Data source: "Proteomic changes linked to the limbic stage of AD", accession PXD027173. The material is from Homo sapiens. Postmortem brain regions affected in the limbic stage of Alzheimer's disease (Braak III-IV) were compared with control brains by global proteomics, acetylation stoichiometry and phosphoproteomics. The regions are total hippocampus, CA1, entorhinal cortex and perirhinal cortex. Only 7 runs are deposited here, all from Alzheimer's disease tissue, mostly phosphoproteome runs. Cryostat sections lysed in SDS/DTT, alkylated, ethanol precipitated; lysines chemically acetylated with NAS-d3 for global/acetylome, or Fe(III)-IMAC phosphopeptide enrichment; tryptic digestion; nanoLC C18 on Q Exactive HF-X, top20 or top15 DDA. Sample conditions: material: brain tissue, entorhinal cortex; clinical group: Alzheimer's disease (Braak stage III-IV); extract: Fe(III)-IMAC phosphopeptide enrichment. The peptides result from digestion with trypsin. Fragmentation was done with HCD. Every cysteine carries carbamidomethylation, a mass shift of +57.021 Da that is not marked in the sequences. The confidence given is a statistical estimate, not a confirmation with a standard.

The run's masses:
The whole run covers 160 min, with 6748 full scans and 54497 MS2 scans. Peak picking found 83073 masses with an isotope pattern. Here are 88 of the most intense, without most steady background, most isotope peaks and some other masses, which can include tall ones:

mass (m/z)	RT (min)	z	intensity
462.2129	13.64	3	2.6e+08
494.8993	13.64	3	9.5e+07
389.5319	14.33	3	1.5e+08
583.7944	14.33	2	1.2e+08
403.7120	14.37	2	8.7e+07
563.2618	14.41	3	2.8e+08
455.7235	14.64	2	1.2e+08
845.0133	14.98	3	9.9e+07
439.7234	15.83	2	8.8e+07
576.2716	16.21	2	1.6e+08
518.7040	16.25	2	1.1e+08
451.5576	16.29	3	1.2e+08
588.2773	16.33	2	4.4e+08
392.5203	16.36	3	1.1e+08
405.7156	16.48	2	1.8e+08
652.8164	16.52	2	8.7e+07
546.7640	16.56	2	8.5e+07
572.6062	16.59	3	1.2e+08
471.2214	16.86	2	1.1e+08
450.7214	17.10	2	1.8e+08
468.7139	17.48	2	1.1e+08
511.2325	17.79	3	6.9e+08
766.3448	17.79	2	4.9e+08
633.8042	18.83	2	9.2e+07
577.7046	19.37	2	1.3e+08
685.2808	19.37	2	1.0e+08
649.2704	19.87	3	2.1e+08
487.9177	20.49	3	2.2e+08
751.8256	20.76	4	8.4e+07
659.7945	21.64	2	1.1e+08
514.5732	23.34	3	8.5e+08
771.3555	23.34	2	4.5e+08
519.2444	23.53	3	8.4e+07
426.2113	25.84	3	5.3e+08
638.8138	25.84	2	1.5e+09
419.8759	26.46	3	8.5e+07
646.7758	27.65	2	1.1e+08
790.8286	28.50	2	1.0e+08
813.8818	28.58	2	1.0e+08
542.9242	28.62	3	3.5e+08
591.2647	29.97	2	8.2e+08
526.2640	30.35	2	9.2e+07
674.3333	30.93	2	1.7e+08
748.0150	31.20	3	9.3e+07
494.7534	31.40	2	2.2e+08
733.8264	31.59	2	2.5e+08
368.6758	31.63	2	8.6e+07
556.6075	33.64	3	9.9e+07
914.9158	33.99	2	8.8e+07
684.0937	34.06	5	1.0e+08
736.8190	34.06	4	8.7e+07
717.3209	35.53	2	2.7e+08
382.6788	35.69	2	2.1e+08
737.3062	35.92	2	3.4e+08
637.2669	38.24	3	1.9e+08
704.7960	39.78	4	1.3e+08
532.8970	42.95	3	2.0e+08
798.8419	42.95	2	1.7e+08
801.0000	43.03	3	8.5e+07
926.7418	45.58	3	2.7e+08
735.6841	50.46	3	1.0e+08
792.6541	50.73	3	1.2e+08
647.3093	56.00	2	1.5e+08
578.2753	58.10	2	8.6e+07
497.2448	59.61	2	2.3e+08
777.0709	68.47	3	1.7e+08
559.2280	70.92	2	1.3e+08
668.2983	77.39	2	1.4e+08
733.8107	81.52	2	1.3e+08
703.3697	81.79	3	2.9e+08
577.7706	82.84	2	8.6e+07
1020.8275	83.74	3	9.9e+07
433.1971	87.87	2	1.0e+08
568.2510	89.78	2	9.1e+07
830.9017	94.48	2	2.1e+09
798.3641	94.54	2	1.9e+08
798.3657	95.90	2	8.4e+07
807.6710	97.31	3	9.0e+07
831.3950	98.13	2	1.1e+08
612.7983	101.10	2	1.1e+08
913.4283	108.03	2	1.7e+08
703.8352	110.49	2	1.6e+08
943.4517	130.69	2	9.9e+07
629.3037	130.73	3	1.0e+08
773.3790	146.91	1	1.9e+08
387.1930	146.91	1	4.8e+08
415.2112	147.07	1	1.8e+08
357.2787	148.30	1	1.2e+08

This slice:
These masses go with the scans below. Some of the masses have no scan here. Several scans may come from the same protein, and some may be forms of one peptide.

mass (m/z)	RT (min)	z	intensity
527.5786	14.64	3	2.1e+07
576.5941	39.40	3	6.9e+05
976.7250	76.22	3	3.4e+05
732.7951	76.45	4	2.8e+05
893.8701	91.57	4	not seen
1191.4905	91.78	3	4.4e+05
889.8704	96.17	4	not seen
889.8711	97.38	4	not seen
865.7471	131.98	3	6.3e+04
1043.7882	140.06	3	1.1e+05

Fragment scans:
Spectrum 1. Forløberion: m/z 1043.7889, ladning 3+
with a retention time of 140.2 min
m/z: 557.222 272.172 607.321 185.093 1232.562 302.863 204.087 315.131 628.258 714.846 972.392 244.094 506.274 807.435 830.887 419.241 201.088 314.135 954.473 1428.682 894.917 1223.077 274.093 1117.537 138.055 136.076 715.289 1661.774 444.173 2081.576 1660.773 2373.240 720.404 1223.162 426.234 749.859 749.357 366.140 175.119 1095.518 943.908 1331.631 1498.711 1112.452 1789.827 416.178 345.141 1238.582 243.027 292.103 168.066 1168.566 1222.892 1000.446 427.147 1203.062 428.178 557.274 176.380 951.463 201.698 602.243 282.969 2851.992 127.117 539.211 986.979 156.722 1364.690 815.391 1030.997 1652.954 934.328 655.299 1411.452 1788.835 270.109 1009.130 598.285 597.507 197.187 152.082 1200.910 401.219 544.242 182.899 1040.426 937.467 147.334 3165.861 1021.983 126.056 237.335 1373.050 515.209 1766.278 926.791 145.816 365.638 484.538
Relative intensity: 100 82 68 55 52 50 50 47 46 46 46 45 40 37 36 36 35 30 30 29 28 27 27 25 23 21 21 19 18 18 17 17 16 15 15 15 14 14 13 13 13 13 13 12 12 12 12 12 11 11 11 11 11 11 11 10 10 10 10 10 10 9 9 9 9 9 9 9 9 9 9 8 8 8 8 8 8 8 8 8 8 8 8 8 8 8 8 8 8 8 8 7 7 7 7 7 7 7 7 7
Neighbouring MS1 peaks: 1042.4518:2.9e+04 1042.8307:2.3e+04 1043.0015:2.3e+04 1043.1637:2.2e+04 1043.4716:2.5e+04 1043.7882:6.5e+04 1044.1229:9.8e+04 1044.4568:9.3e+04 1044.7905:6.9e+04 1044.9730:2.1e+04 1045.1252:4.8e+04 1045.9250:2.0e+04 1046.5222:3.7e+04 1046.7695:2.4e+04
Proposed peptides: {"(+42.01)-AAENEASQESALGAYS(+79.97)PVDYM(+15.99)SITSFPR": "99%"}
Annotated peaks: y1 = 175.119, y2 = 272.172, y3 = 419.241, y4 = 506.274, y5 = 607.321, y6 = 720.404, y7 = 807.435, y8 = 954.473, y9 = 1117.537, y10 = 1232.562, y11 = 1331.631, y12 = 1428.682, y12^2+ = 714.846, y16^2+ = 943.908, y17^2+ = 1000.446, b2 = 185.093, b3 = 314.135, b4 = 428.178, b5 = 557.222, b6 = 628.258, b7 = 715.289, b9 = 972.392, y10-CH4SO = 1168.566, y12-CH4SO = 1364.690, y13-H3PO4^2+ = 749.357, y14-H3PO4 = 1660.773, y14-H3PO4^2+ = 830.887, y16-H3PO4 = 1788.835, y16-H3PO4^2+ = 894.917, y17-H3PO4^2+ = 951.463, y18-H3PO4^2+ = 986.979, b5-H2O = 539.211, b11-H2O = 1112.452, int AE = 201.088, int EN = 244.094, int AEN = 315.131, int SQE = 345.141, int EASQ = 416.178, int AENE = 444.173, Imm-Y = 136.076, y13-H3PO4^2+ M+1 = 749.859, y14-H3PO4 M+1 = 1661.774, y16-H3PO4 M+1 = 1789.827

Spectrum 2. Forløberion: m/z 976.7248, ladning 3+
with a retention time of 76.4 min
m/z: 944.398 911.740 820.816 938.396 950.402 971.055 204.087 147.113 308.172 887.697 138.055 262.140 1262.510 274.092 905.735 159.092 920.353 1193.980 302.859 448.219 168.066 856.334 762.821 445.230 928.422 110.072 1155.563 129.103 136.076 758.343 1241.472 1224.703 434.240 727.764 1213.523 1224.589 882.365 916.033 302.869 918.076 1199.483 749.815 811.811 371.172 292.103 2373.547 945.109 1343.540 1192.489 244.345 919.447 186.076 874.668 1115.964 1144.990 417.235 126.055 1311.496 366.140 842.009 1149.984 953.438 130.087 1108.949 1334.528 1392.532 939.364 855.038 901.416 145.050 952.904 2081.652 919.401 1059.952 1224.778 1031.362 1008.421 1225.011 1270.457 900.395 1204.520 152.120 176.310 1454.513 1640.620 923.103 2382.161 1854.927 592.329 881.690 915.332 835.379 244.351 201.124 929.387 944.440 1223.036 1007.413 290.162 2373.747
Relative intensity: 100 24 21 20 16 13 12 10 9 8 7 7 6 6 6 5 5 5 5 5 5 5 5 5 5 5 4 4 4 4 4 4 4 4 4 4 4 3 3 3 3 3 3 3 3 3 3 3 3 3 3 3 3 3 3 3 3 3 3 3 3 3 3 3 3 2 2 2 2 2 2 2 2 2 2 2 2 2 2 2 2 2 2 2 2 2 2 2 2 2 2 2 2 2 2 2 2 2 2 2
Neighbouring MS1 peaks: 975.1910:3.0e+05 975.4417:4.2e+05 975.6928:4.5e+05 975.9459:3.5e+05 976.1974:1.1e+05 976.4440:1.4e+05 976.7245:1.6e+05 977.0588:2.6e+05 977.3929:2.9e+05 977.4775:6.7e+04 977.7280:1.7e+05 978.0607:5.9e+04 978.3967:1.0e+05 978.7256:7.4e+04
Proposed peptides: {"IGHHSTSDDS(+79.97)SAYRS(+79.97)VDEVNYWDK": "20%", "IGHHSTSDDSS(+79.97)AYRS(+79.97)VDEVNYWDK": "20%", "IGHHSTSDDSSAY(+79.97)RS(+79.97)VDEVNYWDK": "10%", "IGHHSTS(+79.97)DDSSAYRS(+79.97)VDEVNYWDK": "5%"}
Annotated peaks (first sequence): y1 = 147.113, y2 = 262.140, y3 = 448.219, y7 = 953.438, y10 = 1334.528, b3 = 308.172, b4 = 445.230, b9 = 950.402, y1-H2O = 129.103, y1-NH3 = 130.087, b3-H2O = 290.162, a4 = 417.235, precursor-NH3^3+ = 971.055, Imm-H = 110.072, Imm-Y = 136.076, Imm-W = 159.092

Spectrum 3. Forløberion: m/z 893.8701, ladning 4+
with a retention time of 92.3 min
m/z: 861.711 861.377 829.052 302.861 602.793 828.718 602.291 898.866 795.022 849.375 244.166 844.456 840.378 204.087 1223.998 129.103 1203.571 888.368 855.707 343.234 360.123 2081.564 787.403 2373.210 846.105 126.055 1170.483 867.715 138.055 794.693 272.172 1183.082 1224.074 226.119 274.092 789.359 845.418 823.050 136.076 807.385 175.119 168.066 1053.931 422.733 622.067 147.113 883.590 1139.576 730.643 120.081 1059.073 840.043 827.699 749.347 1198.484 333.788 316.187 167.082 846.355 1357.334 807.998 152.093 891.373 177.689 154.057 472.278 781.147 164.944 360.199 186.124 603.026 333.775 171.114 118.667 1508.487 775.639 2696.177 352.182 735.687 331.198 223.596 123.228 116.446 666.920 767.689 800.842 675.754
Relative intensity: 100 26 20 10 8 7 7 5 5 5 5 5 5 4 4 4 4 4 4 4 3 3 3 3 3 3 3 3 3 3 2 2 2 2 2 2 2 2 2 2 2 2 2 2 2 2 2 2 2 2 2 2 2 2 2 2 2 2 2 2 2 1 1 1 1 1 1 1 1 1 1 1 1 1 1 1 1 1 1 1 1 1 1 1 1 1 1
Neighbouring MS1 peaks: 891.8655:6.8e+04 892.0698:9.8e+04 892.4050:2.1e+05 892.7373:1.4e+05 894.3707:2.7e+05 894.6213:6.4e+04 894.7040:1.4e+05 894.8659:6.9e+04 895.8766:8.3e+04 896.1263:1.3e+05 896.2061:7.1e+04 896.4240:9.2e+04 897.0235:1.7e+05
Proposed peptides: {"GAPSQDDESGGIEDS(+79.97)PDRGACSTPDM(+15.99)PQFEPVK": "35%", "GAPSQDDES(+79.97)GGIEDSPDRGACSTPDM(+15.99)PQFEPVK": "5%", "GAPS(+79.97)QDDESGGIEDSPDRGACSTPDM(+15.99)PQFEPVK": "5%", "GAPSQDDESGGIEDSPDRGACST(+79.97)PDM(+15.99)PQFEPVK": "5%"}
Annotated peaks (first sequence): y1 = 147.113, y3 = 343.234, y4 = 472.278, y7 = 844.456, y7^2+ = 422.733, y10 = 1203.571, y10^2+ = 602.291, y15^2+ = 840.378, b3 = 226.119, y1-H2O = 129.103, y10-CH4SO = 1139.576, Imm-F = 120.081, y10^2+ M+1 = 602.793

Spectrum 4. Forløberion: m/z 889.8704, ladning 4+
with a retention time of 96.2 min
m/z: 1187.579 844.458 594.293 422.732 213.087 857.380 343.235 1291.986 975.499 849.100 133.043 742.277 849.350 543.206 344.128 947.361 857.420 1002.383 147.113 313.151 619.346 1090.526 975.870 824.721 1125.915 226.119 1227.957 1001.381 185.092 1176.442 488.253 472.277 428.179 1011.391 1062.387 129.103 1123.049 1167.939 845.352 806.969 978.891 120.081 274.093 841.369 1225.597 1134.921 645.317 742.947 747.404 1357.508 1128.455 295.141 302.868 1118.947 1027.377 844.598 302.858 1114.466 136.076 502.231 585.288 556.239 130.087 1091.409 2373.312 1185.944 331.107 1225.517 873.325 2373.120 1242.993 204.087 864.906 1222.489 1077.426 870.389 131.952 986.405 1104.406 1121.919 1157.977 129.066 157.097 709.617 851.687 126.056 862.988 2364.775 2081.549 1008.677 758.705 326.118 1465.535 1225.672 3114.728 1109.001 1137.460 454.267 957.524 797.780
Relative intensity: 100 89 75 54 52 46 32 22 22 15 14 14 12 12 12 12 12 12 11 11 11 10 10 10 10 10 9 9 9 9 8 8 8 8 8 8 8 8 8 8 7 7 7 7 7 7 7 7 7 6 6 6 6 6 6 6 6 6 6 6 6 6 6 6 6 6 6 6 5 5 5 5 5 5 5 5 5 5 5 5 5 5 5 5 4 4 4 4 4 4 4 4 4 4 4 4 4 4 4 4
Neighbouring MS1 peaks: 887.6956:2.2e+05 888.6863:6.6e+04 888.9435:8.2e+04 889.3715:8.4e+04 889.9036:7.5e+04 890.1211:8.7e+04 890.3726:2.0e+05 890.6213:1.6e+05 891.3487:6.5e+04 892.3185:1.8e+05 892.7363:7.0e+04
Proposed peptides: {"GAPSQDDESGGIEDS(+79.97)PDRGACSTPDMPQFEPVK": "98%"}
Annotated peaks: y1 = 147.113, y3 = 343.235, y4 = 472.277, y5 = 619.346, y6 = 747.404, y7 = 844.458, y7^2+ = 422.732, y8 = 975.499, y8^2+ = 488.253, y9 = 1090.526, y10 = 1187.579, y10^2+ = 594.293, b2 = 129.066, b3 = 226.119, b4 = 313.151, b6 = 556.239, b11 = 1001.381, b12 = 1114.466, b18^2+ = 947.361, b19^2+ = 975.870, b20^2+ = 1011.391, b21^2+ = 1091.409, b22^2+ = 1134.921, y1-H2O = 129.103, y1-NH3 = 130.087, y4-H2O = 454.267, y10-H2O^2+ = 585.288, b4-H2O = 295.141, b20-H2O^2+ = 1002.383, b22-H2O^2+ = 1125.915, b23-H2O^2+ = 1176.442, int PS-CO = 157.097, int PS = 185.092, int PD = 213.087, int PDM = 344.128, int PSQD = 428.179, int PQFE = 502.231, int PSQDD = 543.206, Imm-F = 120.081, Imm-C(cam) = 133.043

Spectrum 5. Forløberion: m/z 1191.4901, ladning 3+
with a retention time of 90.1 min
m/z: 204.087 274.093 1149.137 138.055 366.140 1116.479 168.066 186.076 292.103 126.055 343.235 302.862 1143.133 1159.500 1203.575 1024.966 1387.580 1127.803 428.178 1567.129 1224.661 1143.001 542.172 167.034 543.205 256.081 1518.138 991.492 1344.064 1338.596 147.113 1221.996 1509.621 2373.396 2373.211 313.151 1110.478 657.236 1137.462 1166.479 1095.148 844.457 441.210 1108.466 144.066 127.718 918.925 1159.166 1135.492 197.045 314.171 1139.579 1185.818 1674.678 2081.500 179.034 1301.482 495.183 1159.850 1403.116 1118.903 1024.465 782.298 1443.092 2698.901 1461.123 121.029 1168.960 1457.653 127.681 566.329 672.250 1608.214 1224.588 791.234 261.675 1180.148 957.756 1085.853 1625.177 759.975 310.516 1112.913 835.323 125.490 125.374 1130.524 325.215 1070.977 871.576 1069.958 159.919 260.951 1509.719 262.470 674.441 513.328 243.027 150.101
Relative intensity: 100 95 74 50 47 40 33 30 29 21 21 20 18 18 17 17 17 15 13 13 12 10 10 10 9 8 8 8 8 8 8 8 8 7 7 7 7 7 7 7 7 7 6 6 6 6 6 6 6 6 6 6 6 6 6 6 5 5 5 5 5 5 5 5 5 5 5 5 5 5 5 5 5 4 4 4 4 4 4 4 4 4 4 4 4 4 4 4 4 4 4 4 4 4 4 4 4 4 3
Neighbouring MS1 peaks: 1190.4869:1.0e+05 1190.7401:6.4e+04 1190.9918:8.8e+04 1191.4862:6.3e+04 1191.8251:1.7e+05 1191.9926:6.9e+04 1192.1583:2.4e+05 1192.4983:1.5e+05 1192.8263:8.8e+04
Against scan 4, this peptide measures about 16.00 Da heavier. Shared peaks include scan 4's b4, y1, y3 and y7. Shifted by that mass: scan 4's y8 to 991.492, y10 to 1203.575.
Proposed peptides: {"GAPSQDDESGGIEDS(+79.97)PDRGACSTPDM(+15.99)PQFEPVK": "75%", "GAPSQDDESGGIEDSPDRGACST(+79.97)PDM(+15.99)PQFEPVK": "5%", "GAPSQDDESGGIEDSPDRGACS(+79.97)TPDM(+15.99)PQFEPVK": "5%"}
Annotated peaks (first sequence): y1 = 147.113, y3 = 343.235, y7 = 844.457, y8 = 991.492, y10 = 1203.575, y18^2+ = 1024.465, b4 = 313.151, b5 = 441.210, y10-CH4SO = 1139.579, y26-NH3^2+ = 1443.092, y30-H3PO4^2+ = 1625.177, b8-H2O = 782.298, precursor-NH3^3+ = 1185.818

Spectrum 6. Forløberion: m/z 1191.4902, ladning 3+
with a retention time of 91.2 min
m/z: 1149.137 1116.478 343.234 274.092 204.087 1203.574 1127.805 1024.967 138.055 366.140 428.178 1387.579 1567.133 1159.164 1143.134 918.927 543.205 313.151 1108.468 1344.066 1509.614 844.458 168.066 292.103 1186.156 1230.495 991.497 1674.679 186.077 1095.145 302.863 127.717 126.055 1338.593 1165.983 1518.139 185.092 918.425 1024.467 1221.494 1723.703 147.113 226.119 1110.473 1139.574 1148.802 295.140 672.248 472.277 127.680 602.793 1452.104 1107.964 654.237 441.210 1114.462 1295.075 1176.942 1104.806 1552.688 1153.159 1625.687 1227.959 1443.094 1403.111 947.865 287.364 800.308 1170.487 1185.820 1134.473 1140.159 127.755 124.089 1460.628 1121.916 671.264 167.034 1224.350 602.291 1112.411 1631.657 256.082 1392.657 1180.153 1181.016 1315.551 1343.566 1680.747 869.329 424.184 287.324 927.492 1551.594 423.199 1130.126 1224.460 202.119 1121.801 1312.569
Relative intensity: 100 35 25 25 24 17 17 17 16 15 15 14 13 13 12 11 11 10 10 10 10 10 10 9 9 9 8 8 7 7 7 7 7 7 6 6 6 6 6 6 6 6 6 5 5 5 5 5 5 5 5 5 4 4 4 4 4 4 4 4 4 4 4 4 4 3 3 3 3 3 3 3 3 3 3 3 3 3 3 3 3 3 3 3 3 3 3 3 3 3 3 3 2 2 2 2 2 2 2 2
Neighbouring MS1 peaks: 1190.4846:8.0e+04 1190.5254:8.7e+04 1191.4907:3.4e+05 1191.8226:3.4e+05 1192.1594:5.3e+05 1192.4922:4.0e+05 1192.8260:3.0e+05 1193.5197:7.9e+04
Compared with scan 4, the neutral mass is about 16.00 Da heavier. Recurring here: scan 4's b3, b4, b12, y1, y3, y4 and y7. Shifted by that mass, divided by the ion's charge: that scan's y8 to 991.497, y10 to 1203.574, y10^2+ to 602.291.
Proposed peptides: {"GAPSQDDESGGIEDS(+79.97)PDRGACSTPDM(+15.99)PQFEPVK": "98%"}
Annotated peaks: y1 = 147.113, y3 = 343.234, y4 = 472.277, y7 = 844.458, y8 = 991.497, y10 = 1203.574, y10^2+ = 602.291, y16^2+ = 918.425, y18^2+ = 1024.467, y19^2+ = 1107.964, y24^2+ = 1343.566, y31^3+ = 1148.802, b3 = 226.119, b4 = 313.151, b5 = 441.210, b7 = 671.264, b8 = 800.308, b12 = 1114.462, y8-CH4SO = 927.492, y10-CH4SO = 1139.574, y21-H3PO4^2+ = 1181.016, y21-NH3^2+ = 1221.494, y26-NH3^2+ = 1443.094, b4-H2O = 295.140, b5-H2O = 423.199, b5-NH3 = 424.184, b7-NH3 = 654.237, b9-H2O = 869.329, b23-NH3^2+ = 1176.942, precursor-NH3^3+ = 1185.820, int PSQD = 428.178, int PSQDD = 543.205, int PSQDDE = 672.248, y16^2+ M+1 = 918.927, y19^2+ M+1 = 1108.468, precursor-NH3^3+ M+1 = 1186.156

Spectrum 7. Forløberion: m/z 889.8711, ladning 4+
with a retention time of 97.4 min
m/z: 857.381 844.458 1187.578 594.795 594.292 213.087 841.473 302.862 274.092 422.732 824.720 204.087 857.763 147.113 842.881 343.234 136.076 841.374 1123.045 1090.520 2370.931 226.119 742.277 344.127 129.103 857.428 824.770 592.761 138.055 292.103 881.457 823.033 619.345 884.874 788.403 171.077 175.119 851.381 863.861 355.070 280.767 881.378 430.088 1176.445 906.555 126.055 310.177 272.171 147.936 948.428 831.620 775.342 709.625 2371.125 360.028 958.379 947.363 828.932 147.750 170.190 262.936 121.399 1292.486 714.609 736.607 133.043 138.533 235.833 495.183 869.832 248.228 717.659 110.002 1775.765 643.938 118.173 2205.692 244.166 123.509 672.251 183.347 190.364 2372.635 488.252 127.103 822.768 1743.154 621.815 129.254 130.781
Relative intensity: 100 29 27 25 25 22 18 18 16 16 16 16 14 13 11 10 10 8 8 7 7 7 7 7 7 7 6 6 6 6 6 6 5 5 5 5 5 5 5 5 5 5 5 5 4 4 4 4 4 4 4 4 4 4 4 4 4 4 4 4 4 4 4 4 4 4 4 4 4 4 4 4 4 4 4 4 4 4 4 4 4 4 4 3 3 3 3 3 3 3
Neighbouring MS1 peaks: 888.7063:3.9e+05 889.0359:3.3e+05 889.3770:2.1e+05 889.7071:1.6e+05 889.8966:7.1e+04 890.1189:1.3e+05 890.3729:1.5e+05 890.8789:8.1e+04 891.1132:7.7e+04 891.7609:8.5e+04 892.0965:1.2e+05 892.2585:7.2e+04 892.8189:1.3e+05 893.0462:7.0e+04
The same precursor as scan 4. Shared peaks include that scan's y3, y5, y7, y7^2+, y8^2+, y9, y10 and y10^2+.
Proposed peptides: {"GAPSQDDESGGIEDS(+79.97)PDRGACSTPDMPQFEPVK": "55%", "GAPSQDDES(+79.97)GGIEDSPDRGACSTPDMPQFEPVK": "10%", "GAPS(+79.97)QDDESGGIEDSPDRGACSTPDMPQFEPVK": "10%", "GAPSQDDESGGIEDSPDRGACST(+79.97)PDMPQFEPVK": "5%"}
Annotated peaks (first sequence): y1 = 147.113, y3 = 343.234, y5 = 619.345, y5^2+ = 310.177, y7 = 844.458, y7^2+ = 422.732, y8^2+ = 488.252, y9 = 1090.520, y10 = 1187.578, y10^2+ = 594.292, b3 = 226.119, b18^2+ = 947.363, y1-H2O = 129.103, b23-H2O^2+ = 1176.445, int PDM = 344.127, int PSQDDE = 672.251, Imm-C(cam) = 133.043, y10^2+ M+1 = 594.795

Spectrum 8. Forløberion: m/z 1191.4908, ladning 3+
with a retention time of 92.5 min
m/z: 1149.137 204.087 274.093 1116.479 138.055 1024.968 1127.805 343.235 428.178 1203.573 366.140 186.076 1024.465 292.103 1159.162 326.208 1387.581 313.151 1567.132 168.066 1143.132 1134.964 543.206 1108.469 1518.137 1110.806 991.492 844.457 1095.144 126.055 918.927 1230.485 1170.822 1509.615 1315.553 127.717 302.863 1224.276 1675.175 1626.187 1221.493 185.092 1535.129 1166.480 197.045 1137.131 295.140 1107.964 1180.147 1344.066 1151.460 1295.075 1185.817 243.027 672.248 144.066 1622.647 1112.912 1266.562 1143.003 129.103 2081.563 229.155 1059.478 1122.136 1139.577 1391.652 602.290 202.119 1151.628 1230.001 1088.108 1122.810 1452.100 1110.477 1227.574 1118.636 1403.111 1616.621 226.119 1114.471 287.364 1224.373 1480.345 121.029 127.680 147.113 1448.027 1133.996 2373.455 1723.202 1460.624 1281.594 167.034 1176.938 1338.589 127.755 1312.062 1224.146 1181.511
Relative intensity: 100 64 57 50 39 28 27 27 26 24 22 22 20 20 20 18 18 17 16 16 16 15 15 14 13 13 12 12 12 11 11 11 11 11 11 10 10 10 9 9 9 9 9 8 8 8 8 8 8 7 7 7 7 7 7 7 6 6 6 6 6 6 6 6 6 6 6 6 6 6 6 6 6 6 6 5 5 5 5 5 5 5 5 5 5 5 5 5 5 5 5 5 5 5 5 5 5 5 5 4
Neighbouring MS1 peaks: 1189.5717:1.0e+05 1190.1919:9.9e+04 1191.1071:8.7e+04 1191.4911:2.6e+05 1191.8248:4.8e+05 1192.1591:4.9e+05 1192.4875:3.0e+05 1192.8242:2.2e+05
The same precursor as scan 6. The peaks in common include scan 6's y1, y3, y7, y8, y10, y10^2+, y18^2+ and y19^2+.
Proposed peptides: {"GAPSQDDESGGIEDS(+79.97)PDRGACSTPDM(+15.99)PQFEPVK": "90%"}
Annotated peaks: y1 = 147.113, y3 = 343.235, y7 = 844.457, y8 = 991.492, y10 = 1203.573, y10^2+ = 602.290, y12 = 1391.652, y18^2+ = 1024.465, y19^2+ = 1107.964, y21^2+ = 1230.001, b3 = 226.119, b4 = 313.151, b12 = 1114.471, y1-H2O = 129.103, y2-NH3 = 229.155, y3-NH3 = 326.208, y10-CH4SO = 1139.577, y21-NH3^2+ = 1221.493, b4-H2O = 295.140, b23-NH3^2+ = 1176.938, precursor-NH3^3+ = 1185.817, int PSQD = 428.178, int PSQDD = 543.206, int PSQDDE = 672.248, y18^2+ M+1 = 1024.968, y19^2+ M+1 = 1108.469

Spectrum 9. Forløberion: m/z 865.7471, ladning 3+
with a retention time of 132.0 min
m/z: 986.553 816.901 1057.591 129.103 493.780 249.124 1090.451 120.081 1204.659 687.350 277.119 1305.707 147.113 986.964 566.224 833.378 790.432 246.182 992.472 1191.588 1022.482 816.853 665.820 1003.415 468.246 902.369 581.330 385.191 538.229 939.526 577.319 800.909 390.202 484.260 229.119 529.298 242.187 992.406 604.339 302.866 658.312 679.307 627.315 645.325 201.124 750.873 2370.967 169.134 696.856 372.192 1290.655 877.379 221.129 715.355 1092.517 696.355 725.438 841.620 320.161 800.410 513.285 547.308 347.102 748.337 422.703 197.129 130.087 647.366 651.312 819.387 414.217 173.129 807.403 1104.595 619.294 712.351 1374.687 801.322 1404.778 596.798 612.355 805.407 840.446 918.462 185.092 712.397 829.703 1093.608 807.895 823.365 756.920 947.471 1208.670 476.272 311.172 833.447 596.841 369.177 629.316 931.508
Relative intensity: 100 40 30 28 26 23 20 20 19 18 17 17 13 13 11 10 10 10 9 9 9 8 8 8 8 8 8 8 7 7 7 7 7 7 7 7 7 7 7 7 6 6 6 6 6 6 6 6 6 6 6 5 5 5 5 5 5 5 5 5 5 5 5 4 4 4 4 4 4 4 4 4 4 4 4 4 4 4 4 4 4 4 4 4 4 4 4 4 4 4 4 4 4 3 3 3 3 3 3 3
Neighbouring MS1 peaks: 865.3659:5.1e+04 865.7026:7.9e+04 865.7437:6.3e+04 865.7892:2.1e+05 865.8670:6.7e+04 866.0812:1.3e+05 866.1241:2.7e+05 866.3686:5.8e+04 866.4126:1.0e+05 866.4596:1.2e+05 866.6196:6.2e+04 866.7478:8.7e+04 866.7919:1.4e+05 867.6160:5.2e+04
Proposed peptides: {"EFIATTPSITTETISTTMENS(+79.97)LK": "85%", "EFIATTPSITTETISTT(+79.97)MENSLK": "5%"}
Annotated peaks (first sequence): y1 = 147.113, y6 = 801.322, y7 = 902.369, y8 = 1003.415, y9 = 1090.451, b2 = 277.119, b3 = 390.202, y1-H2O = 129.103, y1-NH3 = 130.087, y2-H2O = 242.187, y9-H3PO4 = 992.472, b3-H2O = 372.192, b6-H2O = 645.325, b13-H2O = 1374.687, a2 = 249.124, Imm-F = 120.081

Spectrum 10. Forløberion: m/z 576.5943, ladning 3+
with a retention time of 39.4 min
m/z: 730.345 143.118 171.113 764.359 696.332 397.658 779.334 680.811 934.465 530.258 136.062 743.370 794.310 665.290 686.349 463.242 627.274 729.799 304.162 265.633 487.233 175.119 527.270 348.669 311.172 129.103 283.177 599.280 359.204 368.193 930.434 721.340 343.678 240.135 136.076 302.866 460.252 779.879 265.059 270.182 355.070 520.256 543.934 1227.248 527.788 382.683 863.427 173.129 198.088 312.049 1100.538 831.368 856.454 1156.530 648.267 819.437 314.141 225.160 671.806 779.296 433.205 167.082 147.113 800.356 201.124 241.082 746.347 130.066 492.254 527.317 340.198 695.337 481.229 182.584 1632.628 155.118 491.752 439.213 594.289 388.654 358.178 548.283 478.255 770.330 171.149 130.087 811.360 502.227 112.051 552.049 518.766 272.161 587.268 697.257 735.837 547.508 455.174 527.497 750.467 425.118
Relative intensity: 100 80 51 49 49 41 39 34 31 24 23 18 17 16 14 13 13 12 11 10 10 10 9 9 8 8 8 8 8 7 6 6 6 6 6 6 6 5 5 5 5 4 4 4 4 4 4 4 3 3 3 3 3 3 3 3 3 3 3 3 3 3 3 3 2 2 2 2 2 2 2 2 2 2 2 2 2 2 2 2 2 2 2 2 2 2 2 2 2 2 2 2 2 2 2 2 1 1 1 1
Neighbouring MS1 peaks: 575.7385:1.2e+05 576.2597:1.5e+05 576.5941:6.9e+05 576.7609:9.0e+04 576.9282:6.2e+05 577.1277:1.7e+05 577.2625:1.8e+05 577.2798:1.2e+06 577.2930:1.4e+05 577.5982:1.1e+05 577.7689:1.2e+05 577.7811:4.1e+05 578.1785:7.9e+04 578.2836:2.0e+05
Proposed peptides: {"AVVYRETDPS(+79.97)PEER": "99%"}
Annotated peaks: y1 = 175.119, y2 = 304.162, y3 = 433.205, y4 = 530.258, y4^2+ = 265.633, y5 = 697.257, y6 = 794.310, y6^2+ = 397.658, y7^2+ = 455.174, y10^2+ = 648.267, y11^2+ = 729.799, y12^2+ = 779.334, b2 = 171.113, b3 = 270.182, b7 = 819.437, b8 = 934.465, y5-H3PO4 = 599.280, y6-H3PO4 = 696.332, y6-H3PO4^2+ = 348.669, y6-H2O^2+ = 388.654, y7-H3PO4 = 811.360, y11-H3PO4^2+ = 680.811, y12-H3PO4^2+ = 730.345, y12-H2O^2+ = 770.330, y13-H3PO4^2+ = 779.879, b10-H3PO4 = 1100.538, a2 = 143.118, precursor-H3PO4^3+ = 543.934, int PS(+79.97) = 265.059, int RETD = 502.227, int VYRE = 548.283, Imm-Y = 136.076

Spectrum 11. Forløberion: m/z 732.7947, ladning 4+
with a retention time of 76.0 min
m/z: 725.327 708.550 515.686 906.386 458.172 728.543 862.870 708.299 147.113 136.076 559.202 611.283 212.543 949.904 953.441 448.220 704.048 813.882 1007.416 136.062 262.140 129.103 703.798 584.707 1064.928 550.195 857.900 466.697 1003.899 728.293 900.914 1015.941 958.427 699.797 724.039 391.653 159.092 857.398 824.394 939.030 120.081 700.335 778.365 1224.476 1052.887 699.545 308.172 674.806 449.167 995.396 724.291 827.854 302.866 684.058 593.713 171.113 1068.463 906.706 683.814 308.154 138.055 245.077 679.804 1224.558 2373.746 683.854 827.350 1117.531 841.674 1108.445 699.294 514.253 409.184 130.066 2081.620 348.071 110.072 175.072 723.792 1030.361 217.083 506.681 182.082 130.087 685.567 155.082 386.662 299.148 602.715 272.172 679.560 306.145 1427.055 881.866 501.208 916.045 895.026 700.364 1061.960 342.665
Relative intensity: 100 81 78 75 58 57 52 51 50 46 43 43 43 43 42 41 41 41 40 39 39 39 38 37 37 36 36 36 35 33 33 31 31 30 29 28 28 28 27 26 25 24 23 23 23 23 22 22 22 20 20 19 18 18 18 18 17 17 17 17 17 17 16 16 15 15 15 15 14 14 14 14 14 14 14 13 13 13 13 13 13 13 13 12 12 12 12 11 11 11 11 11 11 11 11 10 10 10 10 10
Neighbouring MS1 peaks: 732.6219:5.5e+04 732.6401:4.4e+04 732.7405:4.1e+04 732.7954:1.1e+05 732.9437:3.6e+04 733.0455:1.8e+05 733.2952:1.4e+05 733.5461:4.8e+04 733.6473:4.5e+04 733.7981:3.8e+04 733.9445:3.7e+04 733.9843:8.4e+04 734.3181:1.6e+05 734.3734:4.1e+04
Proposed peptides: {"IGHHS(+79.97)TSDDSSAYRS(+79.97)VDEVNYWDK": "80%", "IGHHST(+79.97)SDDSSAYRS(+79.97)VDEVNYWDK": "15%"}
Annotated peaks (first sequence): y1 = 147.113, y2 = 262.140, y3 = 448.220, y4 = 611.283, y4^2+ = 306.145, y5 = 725.327, y6 = 824.394, y7 = 953.441, y8 = 1068.463, y12^2+ = 827.350, y13^2+ = 862.870, y14^2+ = 906.386, y15^2+ = 949.904, y16^2+ = 1007.416, y17^2+ = 1064.928, y18^2+ = 1108.445, y23^3+ = 939.030, b2 = 171.113, b3 = 308.172, b8^2+ = 458.172, b9 = 1030.361, b9^2+ = 515.686, b10^2+ = 559.202, b11^2+ = 602.715, b18^2+ = 1052.887, y1-H2O = 129.103, y1-NH3 = 130.087, y12-H3PO4^2+ = 778.365, y13-H3PO4^2+ = 813.882, y14-H3PO4^2+ = 857.398, y15-H3PO4^2+ = 900.914, y16-H3PO4^2+ = 958.427, y17-H3PO4^2+ = 1015.941, b5-H3PO4 = 514.253, b6-H3PO4^2+ = 308.154, b7-H2O^2+ = 391.653, b8-H3PO4^2+ = 409.184, b8-H2O^2+ = 449.167, b9-H3PO4^2+ = 466.697, b9-H2O^2+ = 506.681, b10-H2O^2+ = 550.195, b11-H2O^2+ = 593.713, b16-H3PO4^2+ = 881.866, b18-H3PO4^2+ = 1003.899, precursor-H3PO4^4+ = 708.299, precursor-H2O^4+ = 728.293, precursor-NH3^4+ = 728.543, int SS = 175.072, int DE-CO = 217.083, int DE = 245.077, Imm-H = 110.072, Imm-Y = 136.076, Imm-W = 159.092, precursor-H3PO4^4+ M+1 = 708.550, y12^2+ M+1 = 827.854, y14-H3PO4^2+ M+1 = 857.900

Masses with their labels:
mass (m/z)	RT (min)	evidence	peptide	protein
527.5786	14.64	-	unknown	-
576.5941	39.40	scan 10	AVVYRETDPS(+79.97)PEER	EPB41L1
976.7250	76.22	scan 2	IGHHSTSDDS(+79.97)SAYRS(+79.97)VDEVNYWDK (only a guess)	BCKDHA, if the peptide is right
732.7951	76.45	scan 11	IGHHS(+79.97)TSDDSSAYRS(+79.97)VDEVNYWDK (site uncertain)	BCKDHA
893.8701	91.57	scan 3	GAPSQDDESGGIEDS(+79.97)PDRGACSTPDM(+15.99)PQFEPVK (only a guess)	EPB41L1, if the peptide is right
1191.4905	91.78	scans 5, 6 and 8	GAPSQDDESGGIEDS(+79.97)PDRGACSTPDM(+15.99)PQFEPVK	EPB41L1
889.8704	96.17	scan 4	GAPSQDDESGGIEDS(+79.97)PDRGACSTPDMPQFEPVK	EPB41L1
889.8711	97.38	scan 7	GAPSQDDESGGIEDS(+79.97)PDRGACSTPDMPQFEPVK (site uncertain)	EPB41L1
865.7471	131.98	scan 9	EFIATTPSITTETISTTMENS(+79.97)LK (site uncertain)	EPB41L1
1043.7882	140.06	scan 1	(+42.01)-AAENEASQESALGAYS(+79.97)PVDYM(+15.99)SITSFPR	GGT7

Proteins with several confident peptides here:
- Scans 4, 5, 6, 7, 8, 9 and 10: 3 peptides of Band 4.1-like protein 1 (EPB41L1, Q9H4G0). These scans cover residues 664-696, 739-761 and 861-874 of its 881 residues. Scan 3 may belong here too.